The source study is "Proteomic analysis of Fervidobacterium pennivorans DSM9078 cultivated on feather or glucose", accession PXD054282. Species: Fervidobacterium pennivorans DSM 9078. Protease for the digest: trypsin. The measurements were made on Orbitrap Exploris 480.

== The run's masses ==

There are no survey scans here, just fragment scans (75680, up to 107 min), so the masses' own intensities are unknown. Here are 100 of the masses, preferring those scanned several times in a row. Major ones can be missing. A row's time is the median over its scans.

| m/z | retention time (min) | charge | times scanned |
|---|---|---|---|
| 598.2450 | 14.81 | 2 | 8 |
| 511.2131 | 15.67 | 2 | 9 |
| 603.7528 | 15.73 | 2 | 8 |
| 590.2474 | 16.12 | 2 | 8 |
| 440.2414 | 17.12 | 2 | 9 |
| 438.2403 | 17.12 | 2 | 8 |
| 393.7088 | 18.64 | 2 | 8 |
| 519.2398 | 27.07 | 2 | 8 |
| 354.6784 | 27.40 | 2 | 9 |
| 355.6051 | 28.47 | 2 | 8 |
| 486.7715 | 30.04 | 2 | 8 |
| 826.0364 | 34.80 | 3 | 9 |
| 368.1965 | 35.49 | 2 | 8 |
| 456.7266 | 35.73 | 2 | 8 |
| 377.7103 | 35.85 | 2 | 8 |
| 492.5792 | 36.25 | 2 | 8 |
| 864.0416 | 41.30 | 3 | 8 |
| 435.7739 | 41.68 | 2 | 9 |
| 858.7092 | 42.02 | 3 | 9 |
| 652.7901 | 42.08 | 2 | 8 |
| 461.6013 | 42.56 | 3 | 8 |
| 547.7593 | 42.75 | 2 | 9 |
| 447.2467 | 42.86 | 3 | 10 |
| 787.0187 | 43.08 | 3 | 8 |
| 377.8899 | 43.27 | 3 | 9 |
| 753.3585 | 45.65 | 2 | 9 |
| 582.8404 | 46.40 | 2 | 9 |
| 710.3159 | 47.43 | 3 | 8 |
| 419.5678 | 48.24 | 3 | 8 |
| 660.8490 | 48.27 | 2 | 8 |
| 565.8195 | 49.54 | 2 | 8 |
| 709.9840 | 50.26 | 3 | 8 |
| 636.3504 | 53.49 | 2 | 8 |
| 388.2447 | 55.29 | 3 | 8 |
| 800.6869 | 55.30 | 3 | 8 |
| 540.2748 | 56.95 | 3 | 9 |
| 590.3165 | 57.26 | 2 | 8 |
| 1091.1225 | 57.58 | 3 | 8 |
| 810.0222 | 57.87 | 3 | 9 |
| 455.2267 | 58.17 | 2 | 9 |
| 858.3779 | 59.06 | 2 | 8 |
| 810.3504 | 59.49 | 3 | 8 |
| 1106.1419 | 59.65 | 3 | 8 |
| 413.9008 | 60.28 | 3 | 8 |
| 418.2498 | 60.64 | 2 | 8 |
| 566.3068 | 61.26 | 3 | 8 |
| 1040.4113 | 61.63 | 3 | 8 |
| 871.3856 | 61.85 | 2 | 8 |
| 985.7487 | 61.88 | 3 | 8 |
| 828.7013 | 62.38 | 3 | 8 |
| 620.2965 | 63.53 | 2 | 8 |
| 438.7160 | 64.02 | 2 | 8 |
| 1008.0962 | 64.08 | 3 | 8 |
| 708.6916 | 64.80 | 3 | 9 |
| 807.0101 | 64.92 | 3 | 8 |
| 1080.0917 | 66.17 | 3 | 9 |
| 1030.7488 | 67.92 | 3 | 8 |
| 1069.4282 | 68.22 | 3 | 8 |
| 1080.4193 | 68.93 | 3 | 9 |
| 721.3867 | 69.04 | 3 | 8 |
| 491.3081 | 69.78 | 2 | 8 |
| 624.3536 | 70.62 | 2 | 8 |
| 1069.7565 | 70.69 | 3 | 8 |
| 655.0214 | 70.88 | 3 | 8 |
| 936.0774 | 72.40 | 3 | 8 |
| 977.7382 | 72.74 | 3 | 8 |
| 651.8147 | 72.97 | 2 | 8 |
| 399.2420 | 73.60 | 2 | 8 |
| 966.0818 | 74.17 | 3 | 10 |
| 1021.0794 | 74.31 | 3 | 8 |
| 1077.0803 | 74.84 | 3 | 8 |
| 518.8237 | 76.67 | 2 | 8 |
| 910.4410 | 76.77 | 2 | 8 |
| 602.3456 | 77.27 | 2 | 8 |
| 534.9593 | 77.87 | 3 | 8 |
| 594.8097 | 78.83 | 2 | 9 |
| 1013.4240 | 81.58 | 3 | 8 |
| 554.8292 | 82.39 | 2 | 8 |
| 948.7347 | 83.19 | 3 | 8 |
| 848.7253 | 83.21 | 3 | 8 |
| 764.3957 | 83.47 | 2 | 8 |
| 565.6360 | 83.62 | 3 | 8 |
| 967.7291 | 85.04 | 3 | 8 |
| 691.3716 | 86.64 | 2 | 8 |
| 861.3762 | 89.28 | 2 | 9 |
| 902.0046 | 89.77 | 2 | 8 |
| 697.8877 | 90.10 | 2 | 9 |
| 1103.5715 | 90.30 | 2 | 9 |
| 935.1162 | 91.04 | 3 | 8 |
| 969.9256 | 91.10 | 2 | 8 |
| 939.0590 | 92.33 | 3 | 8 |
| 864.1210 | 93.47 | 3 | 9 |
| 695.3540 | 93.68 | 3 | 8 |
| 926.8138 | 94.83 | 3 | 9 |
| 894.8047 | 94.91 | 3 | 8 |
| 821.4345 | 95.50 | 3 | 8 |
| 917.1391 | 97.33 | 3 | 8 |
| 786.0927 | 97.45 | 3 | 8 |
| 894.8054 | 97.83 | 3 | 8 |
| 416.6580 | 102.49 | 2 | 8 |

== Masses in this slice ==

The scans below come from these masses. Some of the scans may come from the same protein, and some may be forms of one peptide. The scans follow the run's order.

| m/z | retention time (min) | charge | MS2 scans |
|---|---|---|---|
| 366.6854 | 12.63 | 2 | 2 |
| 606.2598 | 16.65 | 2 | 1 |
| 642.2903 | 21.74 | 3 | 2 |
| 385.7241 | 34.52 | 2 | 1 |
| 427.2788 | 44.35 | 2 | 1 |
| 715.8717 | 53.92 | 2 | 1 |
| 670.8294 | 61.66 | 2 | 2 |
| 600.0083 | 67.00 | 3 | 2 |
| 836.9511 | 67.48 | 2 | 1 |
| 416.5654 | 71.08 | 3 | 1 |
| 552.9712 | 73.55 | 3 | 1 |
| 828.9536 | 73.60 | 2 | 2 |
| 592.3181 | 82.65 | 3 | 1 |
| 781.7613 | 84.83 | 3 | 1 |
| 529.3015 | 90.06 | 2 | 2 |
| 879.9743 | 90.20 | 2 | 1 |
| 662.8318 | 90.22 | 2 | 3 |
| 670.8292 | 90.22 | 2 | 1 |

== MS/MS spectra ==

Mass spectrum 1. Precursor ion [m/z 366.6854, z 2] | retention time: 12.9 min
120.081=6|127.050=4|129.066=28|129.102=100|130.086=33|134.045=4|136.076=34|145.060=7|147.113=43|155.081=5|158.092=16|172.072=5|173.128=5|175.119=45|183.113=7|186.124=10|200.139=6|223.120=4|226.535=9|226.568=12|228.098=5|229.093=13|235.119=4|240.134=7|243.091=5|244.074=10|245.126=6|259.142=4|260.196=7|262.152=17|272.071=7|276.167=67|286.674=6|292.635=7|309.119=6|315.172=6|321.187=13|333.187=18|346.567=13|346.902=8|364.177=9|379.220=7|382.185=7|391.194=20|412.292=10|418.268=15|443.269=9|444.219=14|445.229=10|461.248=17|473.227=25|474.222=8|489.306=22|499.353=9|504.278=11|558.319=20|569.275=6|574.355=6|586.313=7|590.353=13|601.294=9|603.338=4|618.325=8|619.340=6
What each peak is:
| m/z | ion |
|---|---|
| 175.119 | y1 +R |
| 276.167 | y2 +T |
| 391.194 | y3 +D |
| 504.278 | y4 +L |
| 618.325 | y5 +N |
| 229.093 | b3 +GGN |
| 158.092 | y1-NH3 |
| 259.142 | y2-NH3 |
| 601.294 | y5-NH3 |
Assignment: GGNLDTR
How sure: firm
Next best: none
Protein: Acetamidase/formamidase (Ferpe_0150, H9U9W0)

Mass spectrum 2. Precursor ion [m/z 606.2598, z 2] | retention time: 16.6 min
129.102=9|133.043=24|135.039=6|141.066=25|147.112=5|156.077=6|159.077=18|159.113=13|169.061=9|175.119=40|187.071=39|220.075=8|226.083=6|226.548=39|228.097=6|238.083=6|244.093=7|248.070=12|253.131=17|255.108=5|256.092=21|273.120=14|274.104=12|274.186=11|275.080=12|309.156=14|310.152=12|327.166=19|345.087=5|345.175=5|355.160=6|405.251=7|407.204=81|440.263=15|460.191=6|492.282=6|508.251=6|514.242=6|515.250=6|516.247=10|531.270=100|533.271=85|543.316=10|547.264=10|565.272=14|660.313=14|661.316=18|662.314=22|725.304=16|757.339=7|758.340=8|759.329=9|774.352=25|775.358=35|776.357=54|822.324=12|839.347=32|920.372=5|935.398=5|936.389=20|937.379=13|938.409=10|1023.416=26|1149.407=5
What each peak is:
| m/z | ion |
|---|---|
| 156.077 | y1 +H |
| 253.131 | y2 +P |
| 310.152 | y3 +G |
| 407.204 | y4 +P |
| 508.251 | y5 +T |
| 565.272 | y6 +G |
| 725.304 | y7 +C[Carbamidomethyl] |
| 839.347 | y8 +N |
| 938.409 | y9 +V |
| 187.071 | b2 +EG |
| 274.104 | b3 +S |
| 547.264 | y6-H2O |
| 822.324 | y8-NH3 |
| 169.061 | b2-H2O |
| 256.092 | b3-H2O |
| 355.160 | b4-H2O |
| 159.077 | a2 |
| 133.043 | imm C(cam) |
Assignment: EGSVNC[Carbamidomethyl]GTPGPH
How sure: firm
Next best: none
Protein: Acetamidase/formamidase (Ferpe_0150, H9U9W0)

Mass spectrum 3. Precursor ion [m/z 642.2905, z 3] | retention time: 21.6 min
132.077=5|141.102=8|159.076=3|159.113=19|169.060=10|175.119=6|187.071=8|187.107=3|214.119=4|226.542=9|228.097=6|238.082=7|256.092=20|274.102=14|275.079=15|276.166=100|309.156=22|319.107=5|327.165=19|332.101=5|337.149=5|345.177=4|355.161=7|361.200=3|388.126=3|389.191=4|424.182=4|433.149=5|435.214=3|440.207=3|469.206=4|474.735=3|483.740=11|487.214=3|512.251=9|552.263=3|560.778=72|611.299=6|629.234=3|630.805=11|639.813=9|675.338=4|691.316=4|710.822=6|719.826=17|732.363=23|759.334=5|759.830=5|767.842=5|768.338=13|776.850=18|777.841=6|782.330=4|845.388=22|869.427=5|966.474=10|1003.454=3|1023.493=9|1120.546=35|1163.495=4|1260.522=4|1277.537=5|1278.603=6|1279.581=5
Relative to scan 2, the neutral mass is about 713.34 Da heavier. The peaks in common include that scan's b2 and b3. Shifted by that mass: that scan's y1 to 869.427 (y8 here), y2 to 966.474 (y9 here), y3 to 1023.493 (y10 here), y4 to 1120.546 (y11 here).
What each peak is:
| m/z | ion |
|---|---|
| 175.119 | y1 +R |
| 276.166 | y2 +T |
| 675.338 | y6 |
| 732.363 | y7 +G |
| 869.427 | y8 +H |
| 435.214 | y8++ |
| 966.474 | y9 +P |
| 483.740 | y9++ |
| 1023.493 | y10 +G |
| 512.251 | y10++ |
| 1120.546 | y11 +P |
| 560.778 | y11++ |
| 611.299 | y12++ +T |
| 639.813 | y13++ +G |
| 719.826 | y14++ +C[Carbamidomethyl] |
| 776.850 | y15++ +N |
| 187.071 | b2 +EG |
| 274.102 | b3 +S |
| 487.214 | b5 +VN |
| 767.842 | b16++ |
| 474.735 | y9-H2O++ |
| 552.263 | y11-NH3++ |
| 630.805 | y13-H2O++ |
| 710.822 | y14-H2O++ |
| 768.338 | y15-NH3++ |
| 169.060 | b2-H2O |
| 256.092 | b3-H2O |
| 355.161 | b4-H2O |
| 469.206 | b5-H2O |
| 629.234 | b6-H2O |
| 159.076 | a2 |
| 159.113 | int. SV-CO |
| 187.107 | int. SV |
| 214.119 | int. VN |
| 275.079 | int. NC[Carbamidomethyl] |
| 319.107 | int. C[Carbamidomethyl]GT |
| 332.101 | int. NC[Carbamidomethyl]G |
| 389.191 | int. PGPH |
| 433.149 | int. NC[Carbamidomethyl]GT |
Assignment: EGSVNC[Carbamidomethyl]GTPGPHGGNLDTR
How sure: firm
Next best: none
Protein: Acetamidase/formamidase (Ferpe_0150, H9U9W0)

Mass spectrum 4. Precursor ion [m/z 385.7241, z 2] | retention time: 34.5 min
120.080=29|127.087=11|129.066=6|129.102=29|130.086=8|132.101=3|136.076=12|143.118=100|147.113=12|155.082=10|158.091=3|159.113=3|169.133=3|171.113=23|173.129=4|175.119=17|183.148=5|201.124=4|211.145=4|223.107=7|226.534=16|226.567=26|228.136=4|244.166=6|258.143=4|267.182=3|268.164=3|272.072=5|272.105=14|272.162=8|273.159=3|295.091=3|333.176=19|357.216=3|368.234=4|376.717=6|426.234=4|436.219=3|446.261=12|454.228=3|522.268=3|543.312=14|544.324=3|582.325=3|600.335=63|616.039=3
What each peak is:
| m/z | ion |
|---|---|
| 147.113 | y1 +K |
| 333.176 | y3 +GE |
| 446.261 | y4 +L |
| 543.312 | y5 +P |
| 272.162 | y5++ |
| 600.335 | y6 +G |
| 357.216 | y7++ +L |
| 171.113 | b2 +GL |
| 228.136 | b3 +G |
| 129.102 | y1-H2O |
| 130.086 | y1-NH3 |
| 258.143 | y2-H2O |
| 582.325 | y6-H2O |
| 143.118 | a2 |
| 376.717 | prec-H2O++ |
| 127.087 | int. GP-CO |
| 155.082 | int. GP |
| 183.148 | int. PL-CO |
| 211.145 | int. PL |
| 268.164 | int. LGP |
Assignment: GLGPLGEK
How sure: firm
Next best: none
Protein: Acetamidase/formamidase (Ferpe_0150, H9U9W0)

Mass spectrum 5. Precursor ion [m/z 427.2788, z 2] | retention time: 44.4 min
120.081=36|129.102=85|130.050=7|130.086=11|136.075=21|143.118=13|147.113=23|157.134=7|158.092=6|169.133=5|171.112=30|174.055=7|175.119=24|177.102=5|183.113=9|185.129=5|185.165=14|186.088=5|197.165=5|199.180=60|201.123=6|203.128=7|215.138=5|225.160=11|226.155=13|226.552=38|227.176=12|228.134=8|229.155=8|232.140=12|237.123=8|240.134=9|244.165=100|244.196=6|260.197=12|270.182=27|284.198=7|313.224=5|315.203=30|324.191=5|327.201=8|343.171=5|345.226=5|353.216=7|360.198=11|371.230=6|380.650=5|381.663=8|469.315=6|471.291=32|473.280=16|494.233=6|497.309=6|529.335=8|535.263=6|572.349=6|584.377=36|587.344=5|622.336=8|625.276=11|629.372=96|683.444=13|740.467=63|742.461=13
What each peak is:
| m/z | ion |
|---|---|
| 147.113 | y1 +K |
| 244.165 | y2 +P |
| 315.203 | y3 +A |
| 471.291 | y5 +GV |
| 584.377 | y6 +I |
| 683.444 | y7 +V |
| 740.467 | y8 +G |
| 171.112 | b2 +IG |
| 270.182 | b3 +V |
| 129.102 | y1-H2O |
| 130.086 | y1-NH3 |
| 226.155 | y2-H2O |
| 143.118 | a2 |
| 228.134 | int. GVA |
| 327.201 | int. GVIG |
Assignment: IGVIGVAPK
How sure: firm
Next best: none
Protein: Acetamidase/formamidase (Ferpe_0150, H9U9W0)

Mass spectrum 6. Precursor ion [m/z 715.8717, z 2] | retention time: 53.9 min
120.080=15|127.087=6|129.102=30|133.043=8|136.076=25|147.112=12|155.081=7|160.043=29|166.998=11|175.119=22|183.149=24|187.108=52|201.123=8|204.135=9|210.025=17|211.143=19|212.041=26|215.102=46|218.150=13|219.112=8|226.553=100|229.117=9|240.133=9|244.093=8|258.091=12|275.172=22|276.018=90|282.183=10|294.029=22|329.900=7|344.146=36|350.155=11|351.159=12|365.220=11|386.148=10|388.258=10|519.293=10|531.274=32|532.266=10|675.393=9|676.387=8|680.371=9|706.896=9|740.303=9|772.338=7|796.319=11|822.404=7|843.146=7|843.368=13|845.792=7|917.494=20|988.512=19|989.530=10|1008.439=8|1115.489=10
What each peak is:
| m/z | ion |
|---|---|
| 147.112 | y1 +K |
| 204.135 | y2 +G |
| 275.172 | y3 +A |
| 388.258 | y4 +I |
| 519.293 | y5 +M |
| 675.393 | y7 +GV |
| 917.494 | y9 +NQ |
| 988.512 | y10 +A |
| 215.102 | b2 +DV |
| 344.146 | b3 +E |
| 129.102 | y1-H2O |
| 187.108 | a2 |
Assignment: DVEVANQGVMIAGK
How sure: firm
Next best: none
Protein: Acetamidase/formamidase (Ferpe_0150, H9U9W0)

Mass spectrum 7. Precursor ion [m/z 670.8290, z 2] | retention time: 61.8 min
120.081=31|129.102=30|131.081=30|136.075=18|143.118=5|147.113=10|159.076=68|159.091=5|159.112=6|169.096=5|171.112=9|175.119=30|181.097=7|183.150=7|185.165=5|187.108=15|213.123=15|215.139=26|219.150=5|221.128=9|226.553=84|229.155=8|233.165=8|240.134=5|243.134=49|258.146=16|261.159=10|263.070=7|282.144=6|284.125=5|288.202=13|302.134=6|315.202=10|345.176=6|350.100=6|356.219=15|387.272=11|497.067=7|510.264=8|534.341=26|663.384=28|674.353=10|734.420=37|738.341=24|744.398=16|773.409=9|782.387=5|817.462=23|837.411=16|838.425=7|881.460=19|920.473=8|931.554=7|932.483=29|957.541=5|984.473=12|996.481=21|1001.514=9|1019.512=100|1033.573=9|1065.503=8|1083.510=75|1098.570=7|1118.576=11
What each peak is:
| m/z | ion |
|---|---|
| 175.119 | y1 +R |
| 288.202 | y2 +L |
| 387.272 | y3 +V |
| 534.341 | y4 +F |
| 663.384 | y5 +E |
| 734.420 | y6 +A |
| 881.460 | y7 +M[Oxidation] |
| 996.481 | y8 +D |
| 1083.510 | y9 +S |
| 159.076 | b2 +SA |
| 258.146 | b3 +V |
| 345.176 | b4 +S |
| 817.462 | y7-CH4SO |
| 932.483 | y8-CH4SO |
| 1019.512 | y9-CH4SO |
| 1065.503 | y9-H2O |
| 240.134 | b3-H2O |
| 131.081 | a2 |
| 284.125 | int. VSD-H2O |
| 302.134 | int. VSD |
| 350.100 | int. SDM[Oxidation] |
| 120.081 | imm F |
Assignment: SAVSDM[Oxidation]AEFVLR
How sure: firm
Next best: none
Protein: Acetamidase/formamidase (Ferpe_0150, H9U9W0)

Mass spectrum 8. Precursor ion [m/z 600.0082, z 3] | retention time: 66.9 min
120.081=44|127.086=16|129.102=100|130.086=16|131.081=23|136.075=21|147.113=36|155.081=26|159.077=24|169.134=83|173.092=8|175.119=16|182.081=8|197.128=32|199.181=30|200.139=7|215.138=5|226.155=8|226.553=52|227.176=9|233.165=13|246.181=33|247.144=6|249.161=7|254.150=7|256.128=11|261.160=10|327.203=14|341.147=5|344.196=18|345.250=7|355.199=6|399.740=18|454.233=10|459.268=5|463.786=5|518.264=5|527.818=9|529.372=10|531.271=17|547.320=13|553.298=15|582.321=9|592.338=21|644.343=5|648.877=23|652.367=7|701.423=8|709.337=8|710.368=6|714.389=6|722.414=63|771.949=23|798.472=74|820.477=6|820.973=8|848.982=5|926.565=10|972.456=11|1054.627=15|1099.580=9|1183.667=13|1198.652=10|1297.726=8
What each peak is:
| m/z | ion |
|---|---|
| 147.113 | y1 +K |
| 246.181 | y2 +V |
| 345.250 | y3 +V |
| 529.372 | y5 +AL |
| 701.423 | y7 +GD |
| 798.472 | y8 +P |
| 399.740 | y8++ |
| 926.565 | y9 +K |
| 463.786 | y9++ |
| 1054.627 | y11 +GA |
| 527.818 | y11++ |
| 1183.667 | y12 +E |
| 592.338 | y12++ |
| 648.877 | y13++ +L |
| 722.414 | y14++ +F |
| 771.949 | y15++ +V |
| 820.477 | y16++ +P |
| 547.320 | y16+++ |
| 848.982 | y17++ +G |
| 159.077 | b2 +TG |
| 256.128 | b3 +P |
| 355.199 | b4 +V |
| 129.102 | y1-H2O |
| 130.086 | y1-NH3 |
| 131.081 | a2 |
| 327.203 | a4 |
| 127.086 | int. GP-CO |
| 155.081 | int. GP |
| 169.134 | int. PV-CO |
| 197.128 | int. PV |
| 200.139 | int. AK |
| 226.155 | int. KP |
| 233.165 | int. FL-CO |
| 247.144 | int. VF |
| 254.150 | int. GPV |
| 261.160 | int. FL |
| 341.147 | int. PGDA |
| 344.196 | int. PVF |
| 454.233 | int. PGDAL |
| 553.298 | int. PGDALV |
| 120.081 | imm F |
| 820.973 | y16++ 13C |
Assignment: TGPVFLEGAKPGDALVVK
How sure: firm
Next best: none
Protein: Acetamidase/formamidase (Ferpe_0150, H9U9W0)

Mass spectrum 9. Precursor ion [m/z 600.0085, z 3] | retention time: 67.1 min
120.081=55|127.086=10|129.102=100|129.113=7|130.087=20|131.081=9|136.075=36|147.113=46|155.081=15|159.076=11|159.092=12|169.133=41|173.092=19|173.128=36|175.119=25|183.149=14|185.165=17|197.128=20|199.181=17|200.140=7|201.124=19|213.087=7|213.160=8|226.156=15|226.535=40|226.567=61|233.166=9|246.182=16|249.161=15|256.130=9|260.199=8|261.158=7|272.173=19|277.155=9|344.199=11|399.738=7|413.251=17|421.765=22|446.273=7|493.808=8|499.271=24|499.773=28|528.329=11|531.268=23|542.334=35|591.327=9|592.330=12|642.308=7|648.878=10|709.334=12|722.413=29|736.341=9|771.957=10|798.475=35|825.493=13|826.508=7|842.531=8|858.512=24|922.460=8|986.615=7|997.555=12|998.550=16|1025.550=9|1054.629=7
Same precursor as scan 8 and at about the same time. The peaks in common include scan 8's y2, y8, y8++, y11, y12++, y13++, y14++ and y15++.
What each peak is:
| m/z | ion |
|---|---|
| 147.113 | y1 +K |
| 246.182 | y2 +V |
| 173.128 | y3++ +V |
| 798.475 | y8 |
| 399.738 | y8++ |
| 1054.629 | y11 +GAK |
| 592.330 | y12++ +E |
| 648.878 | y13++ +L |
| 722.413 | y14++ +F |
| 771.957 | y15++ +V |
| 159.076 | b2 +TG |
| 256.130 | b3 +P |
| 129.102 | y1-H2O |
| 130.087 | y1-NH3 |
| 131.081 | a2 |
| 344.199 | int. PVF |
| 120.081 | imm F |
Assignment: TGPVFLEGAKPGDALVVK
How sure: firm
Next best: none
Protein: Acetamidase/formamidase (Ferpe_0150, H9U9W0)

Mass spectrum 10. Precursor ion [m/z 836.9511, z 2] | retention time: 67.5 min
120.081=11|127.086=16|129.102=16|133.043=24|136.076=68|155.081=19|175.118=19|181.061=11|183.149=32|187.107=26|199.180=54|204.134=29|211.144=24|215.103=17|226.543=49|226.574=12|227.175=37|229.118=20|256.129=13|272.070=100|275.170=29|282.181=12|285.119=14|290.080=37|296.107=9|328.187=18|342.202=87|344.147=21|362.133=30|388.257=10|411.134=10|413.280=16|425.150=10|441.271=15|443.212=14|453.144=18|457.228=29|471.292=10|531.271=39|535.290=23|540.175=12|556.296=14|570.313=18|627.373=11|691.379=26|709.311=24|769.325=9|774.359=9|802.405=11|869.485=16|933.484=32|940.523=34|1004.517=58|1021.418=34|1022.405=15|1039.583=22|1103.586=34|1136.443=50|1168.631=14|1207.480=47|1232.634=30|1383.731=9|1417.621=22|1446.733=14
Compared with scan 6, the neutral mass is about 242.16 Da heavier. The peaks in common include that scan's y2, y3 and y4.
What each peak is:
| m/z | ion |
|---|---|
| 204.134 | y2 +GK |
| 275.170 | y3 +A |
| 388.257 | y4 +I |
| 535.290 | y5 +M[Oxidation] |
| 691.379 | y7 +GV |
| 933.484 | y9 +NQ |
| 1004.517 | y10 +A |
| 1103.586 | y11 +V |
| 1232.634 | y12 +E |
| 1446.733 | y14 +DV |
| 227.175 | b2 +IL |
| 342.202 | b3 +D |
| 441.271 | b4 +V |
| 570.313 | b5 +E |
| 129.102 | y1-H2O |
| 187.107 | y2-NH3 |
| 471.292 | y5-CH4SO |
| 802.405 | y8-NH3 |
| 869.485 | y9-CH4SO |
| 940.523 | y10-CH4SO |
| 1039.583 | y11-CH4SO |
| 1168.631 | y12-CH4SO |
| 199.180 | a2 |
| 328.187 | int. LDV |
| 344.147 | int. DVE |
| 443.212 | int. DVEV |
| 457.228 | int. LDVE |
Assignment: ILDVEVANQGVM[Oxidation]IAGK
How sure: firm
Next best: none
Protein: Acetamidase/formamidase (Ferpe_0150, H9U9W0)

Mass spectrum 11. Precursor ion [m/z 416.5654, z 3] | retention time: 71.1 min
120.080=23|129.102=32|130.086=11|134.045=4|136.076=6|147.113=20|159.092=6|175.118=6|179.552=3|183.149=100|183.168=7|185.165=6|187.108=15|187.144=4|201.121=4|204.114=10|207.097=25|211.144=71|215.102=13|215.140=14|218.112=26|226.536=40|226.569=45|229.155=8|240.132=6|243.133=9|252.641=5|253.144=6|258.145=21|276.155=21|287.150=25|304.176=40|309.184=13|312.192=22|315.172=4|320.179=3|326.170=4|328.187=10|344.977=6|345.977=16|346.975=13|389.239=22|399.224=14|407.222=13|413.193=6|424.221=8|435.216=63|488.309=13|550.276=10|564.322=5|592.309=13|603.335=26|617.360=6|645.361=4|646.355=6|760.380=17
What each peak is:
| m/z | ion |
|---|---|
| 147.113 | y1 +K |
| 276.155 | y2 +E |
| 389.239 | y3 +L |
| 488.309 | y4 +V |
| 603.335 | y5 +D |
| 304.176 | b2 +FR |
| 435.216 | b3 +M |
| 218.112 | b3++ |
| 760.380 | b6 +PLD |
| 129.102 | y1-H2O |
| 130.086 | y1-NH3 |
| 258.145 | y2-H2O |
| 287.150 | b2-NH3 |
| 407.222 | a3 |
| 326.170 | int. PLD |
| 328.187 | int. LDV |
| 120.080 | imm F |
Assignment: FRMPLDVLEK
How sure: firm
Next best: none
Protein: Acetamidase/formamidase (Ferpe_0150, H9U9W0)

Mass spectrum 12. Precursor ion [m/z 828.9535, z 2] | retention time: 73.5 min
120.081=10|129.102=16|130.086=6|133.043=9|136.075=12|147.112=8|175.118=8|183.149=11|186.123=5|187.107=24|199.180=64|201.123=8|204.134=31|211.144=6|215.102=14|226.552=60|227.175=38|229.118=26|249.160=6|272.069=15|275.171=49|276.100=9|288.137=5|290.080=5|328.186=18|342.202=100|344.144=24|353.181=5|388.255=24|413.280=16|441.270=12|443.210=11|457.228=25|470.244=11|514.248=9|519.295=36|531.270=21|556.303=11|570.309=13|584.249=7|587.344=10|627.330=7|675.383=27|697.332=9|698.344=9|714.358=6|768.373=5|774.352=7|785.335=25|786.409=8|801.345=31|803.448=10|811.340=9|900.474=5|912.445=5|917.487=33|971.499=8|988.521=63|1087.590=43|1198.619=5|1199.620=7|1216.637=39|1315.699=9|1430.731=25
Compared with scan 10, this peptide measures about 16.00 Da lighter. Shared peaks include that scan's b2, b3, b4, b5, y2, y3 and y4. Shifted by that mass: scan 10's y5 to 519.295, y7 to 675.383, y9 to 917.487, y10 to 988.521, y11 to 1087.590.
What each peak is:
| m/z | ion |
|---|---|
| 147.112 | y1 +K |
| 204.134 | y2 +G |
| 275.171 | y3 +A |
| 388.255 | y4 +I |
| 519.295 | y5 +M |
| 675.383 | y7 +GV |
| 803.448 | y8 +Q |
| 917.487 | y9 +N |
| 988.521 | y10 +A |
| 1087.590 | y11 +V |
| 1216.637 | y12 +E |
| 1315.699 | y13 +V |
| 1430.731 | y14 +D |
| 227.175 | b2 +IL |
| 342.202 | b3 +D |
| 441.270 | b4 +V |
| 570.309 | b5 +E |
| 129.102 | y1-H2O |
| 130.086 | y1-NH3 |
| 186.123 | y2-H2O |
| 187.107 | y2-NH3 |
| 786.409 | y8-NH3 |
| 971.499 | y10-NH3 |
| 1198.619 | y12-H2O |
| 199.180 | a2 |
| 201.123 | int. LD-CO |
| 215.102 | int. DV |
| 229.118 | int. LD |
| 288.137 | int. GVM |
| 328.186 | int. LDV |
| 344.144 | int. DVE |
| 443.210 | int. DVEV |
| 457.228 | int. LDVE |
Assignment: ILDVEVANQGVMIAGK
How sure: firm
Next best: none
Protein: Acetamidase/formamidase (Ferpe_0150, H9U9W0)

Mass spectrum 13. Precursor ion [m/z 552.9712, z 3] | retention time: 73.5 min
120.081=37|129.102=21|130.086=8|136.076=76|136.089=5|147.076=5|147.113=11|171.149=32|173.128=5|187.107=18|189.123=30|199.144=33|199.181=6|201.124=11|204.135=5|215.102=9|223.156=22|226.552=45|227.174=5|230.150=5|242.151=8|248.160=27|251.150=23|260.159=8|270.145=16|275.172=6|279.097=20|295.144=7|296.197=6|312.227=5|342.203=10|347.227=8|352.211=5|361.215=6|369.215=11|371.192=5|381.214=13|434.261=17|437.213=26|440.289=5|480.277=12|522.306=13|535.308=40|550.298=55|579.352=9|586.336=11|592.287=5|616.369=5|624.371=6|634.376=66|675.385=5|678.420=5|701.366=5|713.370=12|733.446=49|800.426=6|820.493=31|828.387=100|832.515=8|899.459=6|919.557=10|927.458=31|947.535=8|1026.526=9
The same neutral mass as scan 12, in a different charge state and at about the same time. The peaks in common include that scan's b2, b3, y1, y2, y3 and y7.
What each peak is:
| m/z | ion |
|---|---|
| 147.113 | y1 +K |
| 204.135 | y2 +G |
| 275.172 | y3 +A |
| 675.385 | y7 |
| 227.174 | b2 +IL |
| 342.203 | b3 +D |
| 129.102 | y1-H2O |
| 130.086 | y1-NH3 |
| 187.107 | y2-NH3 |
| 199.181 | a2 |
Assignment: ILDVEVANQGVMIAGK
How sure: good
Next best: none
Protein: Acetamidase/formamidase (Ferpe_0150, H9U9W0)
Likely interfering peptide: HIGEIYDVVVTSVTK (3+, m/z 553.97): y2 248.160, b2 251.150, y3 347.227, y4 434.261, b4 437.213, y5 535.308, b5 550.298, y6 634.376, y7 733.446, b7 828.387, y8 832.515, b8 927.458, y9 947.535, b9 1026.526

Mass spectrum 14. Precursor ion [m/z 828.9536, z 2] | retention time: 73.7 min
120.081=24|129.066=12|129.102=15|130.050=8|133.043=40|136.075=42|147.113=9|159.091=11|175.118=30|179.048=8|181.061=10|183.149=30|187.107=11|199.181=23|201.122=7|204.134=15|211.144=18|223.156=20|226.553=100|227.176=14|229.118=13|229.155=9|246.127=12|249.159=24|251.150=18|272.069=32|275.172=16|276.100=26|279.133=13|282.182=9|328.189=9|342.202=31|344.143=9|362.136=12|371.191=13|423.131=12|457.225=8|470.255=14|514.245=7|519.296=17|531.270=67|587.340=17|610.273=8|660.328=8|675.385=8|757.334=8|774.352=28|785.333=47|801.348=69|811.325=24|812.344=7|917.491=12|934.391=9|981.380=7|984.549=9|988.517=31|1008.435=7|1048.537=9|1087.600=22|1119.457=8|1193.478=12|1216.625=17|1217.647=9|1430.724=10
Same precursor as scan 12 and at about the same time. Recurring here: that scan's y3, y5, y7, y9, y10, y11, y12 and y14.
What each peak is:
| m/z | ion |
|---|---|
| 147.113 | y1 +K |
| 204.134 | y2 +G |
| 275.172 | y3 +A |
| 519.296 | y5 +MI |
| 675.385 | y7 +GV |
| 917.491 | y9 +NQ |
| 988.517 | y10 +A |
| 1087.600 | y11 +V |
| 1216.625 | y12 +E |
| 1430.724 | y14 +DV |
| 227.176 | b2 +IL |
| 342.202 | b3 +D |
| 129.102 | y1-H2O |
| 187.107 | y2-NH3 |
| 199.181 | a2 |
Assignment: ILDVEVANQGVMIAGK
How sure: firm
Next best: none
Protein: Acetamidase/formamidase (Ferpe_0150, H9U9W0)

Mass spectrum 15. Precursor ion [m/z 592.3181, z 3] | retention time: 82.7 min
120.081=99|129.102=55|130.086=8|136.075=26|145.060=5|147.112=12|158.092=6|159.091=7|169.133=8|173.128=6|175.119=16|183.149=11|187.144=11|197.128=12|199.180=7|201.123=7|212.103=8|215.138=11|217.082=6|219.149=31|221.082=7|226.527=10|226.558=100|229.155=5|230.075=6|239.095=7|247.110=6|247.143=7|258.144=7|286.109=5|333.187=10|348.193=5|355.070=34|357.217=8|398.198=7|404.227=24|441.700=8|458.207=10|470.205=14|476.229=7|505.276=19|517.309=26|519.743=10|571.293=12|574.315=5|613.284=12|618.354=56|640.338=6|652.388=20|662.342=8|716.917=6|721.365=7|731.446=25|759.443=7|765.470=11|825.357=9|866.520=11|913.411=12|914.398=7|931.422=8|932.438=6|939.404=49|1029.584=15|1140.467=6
What each peak is:
| m/z | ion |
|---|---|
| 175.119 | y1 +R |
| 333.187 | y3 +SA |
| 404.227 | y4 +A |
| 517.309 | y5 +L |
| 618.354 | y6 +T |
| 731.446 | y7 +L |
| 212.103 | b2 +NP |
| 458.207 | b4 +M[Oxidation]V |
| 571.293 | b5 +I |
| 931.422 | b9 |
| 158.092 | y1-NH3 |
| 357.217 | y7-H2O++ |
| 913.411 | b9-H2O |
| 914.398 | b9-NH3 |
| 258.144 | int. GSL |
Assignment: NPM[Oxidation]VISEGSLLTLASAR
How sure: firm
Next best: none
Protein: Acetamidase/formamidase (Ferpe_0150, H9U9W0)

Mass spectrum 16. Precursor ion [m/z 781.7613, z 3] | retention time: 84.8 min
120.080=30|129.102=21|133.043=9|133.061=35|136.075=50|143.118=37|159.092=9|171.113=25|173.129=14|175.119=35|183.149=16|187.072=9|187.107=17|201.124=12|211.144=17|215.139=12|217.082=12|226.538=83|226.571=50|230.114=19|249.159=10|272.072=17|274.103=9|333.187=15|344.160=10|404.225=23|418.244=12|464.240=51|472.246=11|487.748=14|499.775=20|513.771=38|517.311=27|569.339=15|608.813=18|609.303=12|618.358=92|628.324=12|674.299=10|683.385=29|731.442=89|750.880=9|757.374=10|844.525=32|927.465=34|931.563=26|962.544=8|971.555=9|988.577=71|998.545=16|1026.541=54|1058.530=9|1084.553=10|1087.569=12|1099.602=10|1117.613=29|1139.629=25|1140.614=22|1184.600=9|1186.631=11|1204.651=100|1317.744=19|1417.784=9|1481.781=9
Compared with scan 15, the neutral mass is about 568.33 Da heavier. Shared peaks include that scan's y1, y3, y4, y5, y6 and y7. Shifted by that mass: scan 15's b4 to 1026.541 (b9 here), b5 to 1139.629 (b10 here).
What each peak is:
| m/z | ion |
|---|---|
| 175.119 | y1 +R |
| 333.187 | y3 +SA |
| 404.225 | y4 +A |
| 517.311 | y5 +L |
| 618.358 | y6 +T |
| 731.442 | y7 +L |
| 844.525 | y8 +L |
| 931.563 | y9 +S |
| 988.577 | y10 +G |
| 1117.613 | y11 +E |
| 1204.651 | y12 +S |
| 1317.744 | y13 +I |
| 171.113 | b2 +GL |
| 569.339 | b5 +ELR |
| 683.385 | b6 +N |
| 927.465 | b8 +PM[Oxidation] |
| 464.240 | b8++ |
| 1026.541 | b9 +V |
| 513.771 | b9++ |
| 1139.629 | b10 +I |
| 971.555 | y10-NH3 |
| 1099.602 | y11-H2O |
| 1186.631 | y12-H2O |
| 962.544 | b9-CH4SO |
| 143.118 | a2 |
| 998.545 | a9 |
| 173.129 | int. IS-CO |
| 187.072 | int. EG |
| 201.124 | int. IS |
| 215.139 | int. LT |
| 217.082 | int. SE |
| 230.114 | int. ASA |
| 274.103 | int. SEG |
Assignment: GLELRNPM[Oxidation]VISEGSLLTLASAR
How sure: firm
Next best: none
Protein: Acetamidase/formamidase (Ferpe_0150, H9U9W0)

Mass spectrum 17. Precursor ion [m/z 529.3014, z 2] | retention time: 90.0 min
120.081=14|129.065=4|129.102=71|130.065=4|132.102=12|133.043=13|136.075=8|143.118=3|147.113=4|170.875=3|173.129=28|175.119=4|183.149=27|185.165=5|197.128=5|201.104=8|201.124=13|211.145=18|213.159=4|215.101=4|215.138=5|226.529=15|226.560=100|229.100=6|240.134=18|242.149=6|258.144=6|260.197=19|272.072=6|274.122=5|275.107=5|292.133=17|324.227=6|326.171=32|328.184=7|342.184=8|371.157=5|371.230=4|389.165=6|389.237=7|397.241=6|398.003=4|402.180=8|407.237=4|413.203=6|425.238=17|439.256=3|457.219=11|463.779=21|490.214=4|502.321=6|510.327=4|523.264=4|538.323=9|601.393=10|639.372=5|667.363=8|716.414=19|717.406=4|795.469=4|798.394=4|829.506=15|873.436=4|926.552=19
What each peak is:
| m/z | ion |
|---|---|
| 132.102 | y1 +L |
| 260.197 | y2 +K |
| 389.237 | y3 +E |
| 502.321 | y4 +L |
| 601.393 | y5 +V |
| 716.414 | y6 +D |
| 829.506 | y7 +L |
| 926.552 | y8 +P |
| 463.779 | y8++ |
| 229.100 | b2 +MP |
| 342.184 | b3 +L |
| 457.219 | b4 +D |
| 798.394 | b7 +VLE |
| 371.230 | y3-H2O |
| 201.104 | a2 |
| 326.171 | int. PLD |
| 328.184 | int. LDV |
| 425.238 | int. PLDV |
| 538.323 | int. PLDVL |
| 667.363 | int. PLDVLE |
Assignment: MPLDVLEKL
How sure: firm
Next best: none
Protein: Acetamidase/formamidase (Ferpe_0150, H9U9W0)

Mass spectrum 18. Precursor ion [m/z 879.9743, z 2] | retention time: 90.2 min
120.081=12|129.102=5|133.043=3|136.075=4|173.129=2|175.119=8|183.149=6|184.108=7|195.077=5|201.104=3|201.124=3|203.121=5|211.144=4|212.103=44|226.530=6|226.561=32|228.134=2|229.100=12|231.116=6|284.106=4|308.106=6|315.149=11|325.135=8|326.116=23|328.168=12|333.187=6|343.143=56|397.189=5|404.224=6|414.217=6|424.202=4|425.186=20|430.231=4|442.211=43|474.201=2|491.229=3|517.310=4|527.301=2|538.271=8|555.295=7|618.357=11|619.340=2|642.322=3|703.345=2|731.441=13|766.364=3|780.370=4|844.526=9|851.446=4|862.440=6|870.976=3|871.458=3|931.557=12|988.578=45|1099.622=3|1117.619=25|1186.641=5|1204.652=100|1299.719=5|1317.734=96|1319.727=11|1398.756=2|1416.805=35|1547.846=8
Relative to scan 15, the neutral mass is about 16.00 Da lighter. The peaks in common include that scan's b2, y1, y3, y4, y5, y6 and y7. Moved by the same mass: scan 15's b4 to 442.211, b5 to 555.295.
What each peak is:
| m/z | ion |
|---|---|
| 175.119 | y1 +R |
| 333.187 | y3 +SA |
| 404.224 | y4 +A |
| 517.310 | y5 +L |
| 618.357 | y6 +T |
| 731.441 | y7 +L |
| 844.526 | y8 +L |
| 931.557 | y9 +S |
| 988.578 | y10 +G |
| 1117.619 | y11 +E |
| 1204.652 | y12 +S |
| 1317.734 | y13 +I |
| 1416.805 | y14 +V |
| 1547.846 | y15 +M |
| 212.103 | b2 +NP |
| 343.143 | b3 +M |
| 442.211 | b4 +V |
| 555.295 | b5 +I |
| 642.322 | b6 +S |
| 1186.641 | y12-H2O |
| 1299.719 | y13-H2O |
| 195.077 | b2-NH3 |
| 325.135 | b3-H2O |
| 326.116 | b3-NH3 |
| 424.202 | b4-H2O |
| 425.186 | b4-NH3 |
| 538.271 | b5-NH3 |
| 184.108 | a2 |
| 315.149 | a3 |
| 414.217 | a4 |
| 527.301 | a5 |
| 870.976 | prec-H2O++ |
| 871.458 | prec-NH3++ |
| 173.129 | int. IS-CO |
| 201.104 | int. PM-CO |
| 201.124 | int. IS |
| 203.121 | int. MV-CO |
| 229.100 | int. PM |
| 231.116 | int. MV |
| 328.168 | int. PMV |
Assignment: NPMVISEGSLLTLASAR
How sure: firm
Next best: none
Protein: Acetamidase/formamidase (Ferpe_0150, H9U9W0)

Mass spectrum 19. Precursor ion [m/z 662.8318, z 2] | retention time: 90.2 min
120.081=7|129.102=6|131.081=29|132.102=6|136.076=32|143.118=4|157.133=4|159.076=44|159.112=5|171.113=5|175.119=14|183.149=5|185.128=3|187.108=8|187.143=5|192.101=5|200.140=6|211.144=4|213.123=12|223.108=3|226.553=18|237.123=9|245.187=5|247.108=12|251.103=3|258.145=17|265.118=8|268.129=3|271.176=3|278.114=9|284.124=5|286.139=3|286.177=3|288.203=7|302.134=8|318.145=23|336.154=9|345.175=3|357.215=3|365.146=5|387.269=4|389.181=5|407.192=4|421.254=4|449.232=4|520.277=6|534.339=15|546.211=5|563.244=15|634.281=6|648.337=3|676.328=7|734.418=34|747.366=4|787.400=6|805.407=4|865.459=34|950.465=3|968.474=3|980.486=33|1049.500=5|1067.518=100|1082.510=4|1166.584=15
Against scan 7, this peptide measures about 15.99 Da lighter. Shared peaks include scan 7's b2, b3, b4, y1, y2, y3, y4 and y6. Moved by the same mass: scan 7's y7 to 865.459, y8 to 980.486, y9 to 1067.518.
What each peak is:
| m/z | ion |
|---|---|
| 175.119 | y1 +R |
| 288.203 | y2 +L |
| 387.269 | y3 +V |
| 534.339 | y4 +F |
| 734.418 | y6 +AE |
| 865.459 | y7 +M |
| 980.486 | y8 +D |
| 1067.518 | y9 +S |
| 1166.584 | y10 +V |
| 159.076 | b2 +SA |
| 258.145 | b3 +V |
| 345.175 | b4 +S |
| 271.176 | y2-NH3 |
| 1049.500 | y9-H2O |
| 131.081 | a2 |
| 143.118 | int. AV-CO |
| 159.112 | int. VS-CO |
| 171.113 | int. AV |
| 187.108 | int. VS |
| 284.124 | int. VSD-H2O |
| 302.134 | int. VSD |
| 120.081 | imm F |
Assignment: SAVSDMAEFVLR
How sure: firm
Next best: none
Protein: Acetamidase/formamidase (Ferpe_0150, H9U9W0)

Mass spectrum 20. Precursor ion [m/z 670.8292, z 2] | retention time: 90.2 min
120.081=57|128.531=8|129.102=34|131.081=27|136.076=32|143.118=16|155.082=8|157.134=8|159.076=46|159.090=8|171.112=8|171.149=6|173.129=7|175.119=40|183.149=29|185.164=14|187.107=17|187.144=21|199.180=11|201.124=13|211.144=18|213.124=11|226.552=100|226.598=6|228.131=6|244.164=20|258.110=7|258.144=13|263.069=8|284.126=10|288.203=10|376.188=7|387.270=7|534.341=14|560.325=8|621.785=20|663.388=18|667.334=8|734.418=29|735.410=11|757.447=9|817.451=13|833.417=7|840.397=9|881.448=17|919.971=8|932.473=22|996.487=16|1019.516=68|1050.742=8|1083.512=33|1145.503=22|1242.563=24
Same precursor as scan 7, but 28 min later. The peaks in common include that scan's y2, y3, y4, y5, y6, y7, y8 and y9.
What each peak is:
| m/z | ion |
|---|---|
| 175.119 | y1 +R |
| 288.203 | y2 +L |
| 387.270 | y3 +V |
| 534.341 | y4 +F |
| 663.388 | y5 +E |
| 734.418 | y6 +A |
| 881.448 | y7 +M[Oxidation] |
| 996.487 | y8 +D |
| 1083.512 | y9 +S |
| 159.076 | b2 +SA |
| 258.144 | b3 +V |
| 817.451 | y7-CH4SO |
| 1019.516 | y9-CH4SO |
| 131.081 | a2 |
| 376.188 | int. EFV |
| 120.081 | imm F |
Assignment: SAVSDM[Oxidation]AEFVLR
How sure: firm
Next best: none
Protein: Acetamidase/formamidase (Ferpe_0150, H9U9W0)

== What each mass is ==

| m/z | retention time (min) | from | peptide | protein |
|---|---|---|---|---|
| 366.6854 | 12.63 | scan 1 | GGNLDTR | Acetamidase/formamidase (H9U9W0) |
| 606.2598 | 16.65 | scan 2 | EGSVNC[Carbamidomethyl]GTPGPH | Acetamidase/formamidase (H9U9W0) |
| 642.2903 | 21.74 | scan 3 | EGSVNC[Carbamidomethyl]GTPGPHGGNLDTR | Acetamidase/formamidase (H9U9W0) |
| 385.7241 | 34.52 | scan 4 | GLGPLGEK | Acetamidase/formamidase (H9U9W0) |
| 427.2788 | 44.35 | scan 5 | IGVIGVAPK | Acetamidase/formamidase (H9U9W0) |
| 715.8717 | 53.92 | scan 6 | DVEVANQGVMIAGK | Acetamidase/formamidase (H9U9W0) |
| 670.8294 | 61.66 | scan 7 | SAVSDM[Oxidation]AEFVLR | Acetamidase/formamidase (H9U9W0) |
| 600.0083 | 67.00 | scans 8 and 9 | TGPVFLEGAKPGDALVVK | Acetamidase/formamidase (H9U9W0) |
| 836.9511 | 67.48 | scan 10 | ILDVEVANQGVM[Oxidation]IAGK | Acetamidase/formamidase (H9U9W0) |
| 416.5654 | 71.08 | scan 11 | FRMPLDVLEK | Acetamidase/formamidase (H9U9W0) |
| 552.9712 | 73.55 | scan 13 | ILDVEVANQGVMIAGK | Acetamidase/formamidase (H9U9W0) |
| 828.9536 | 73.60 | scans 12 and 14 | ILDVEVANQGVMIAGK | Acetamidase/formamidase (H9U9W0) |
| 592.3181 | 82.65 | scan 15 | NPM[Oxidation]VISEGSLLTLASAR | Acetamidase/formamidase (H9U9W0) |
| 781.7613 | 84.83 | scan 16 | GLELRNPM[Oxidation]VISEGSLLTLASAR | Acetamidase/formamidase (H9U9W0) |
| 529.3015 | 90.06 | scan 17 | MPLDVLEKL | Acetamidase/formamidase (H9U9W0) |
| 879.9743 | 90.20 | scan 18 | NPMVISEGSLLTLASAR | Acetamidase/formamidase (H9U9W0) |
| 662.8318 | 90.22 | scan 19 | SAVSDMAEFVLR | Acetamidase/formamidase (H9U9W0) |
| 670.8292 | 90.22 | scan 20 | SAVSDM[Oxidation]AEFVLR | Acetamidase/formamidase (H9U9W0) |

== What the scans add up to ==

- Scans 1, 2, 3, 4, 5, 6, 7, 8, 9, 10, 11, 12, 13, 14, 15, 16, 17, 18, 19 and 20: 13 peptides of Acetamidase/formamidase (Ferpe_0150, H9U9W0). These scans cover residues 63-104, 133-160, 213-234, 242-253 and 286-296 of its 305 residues.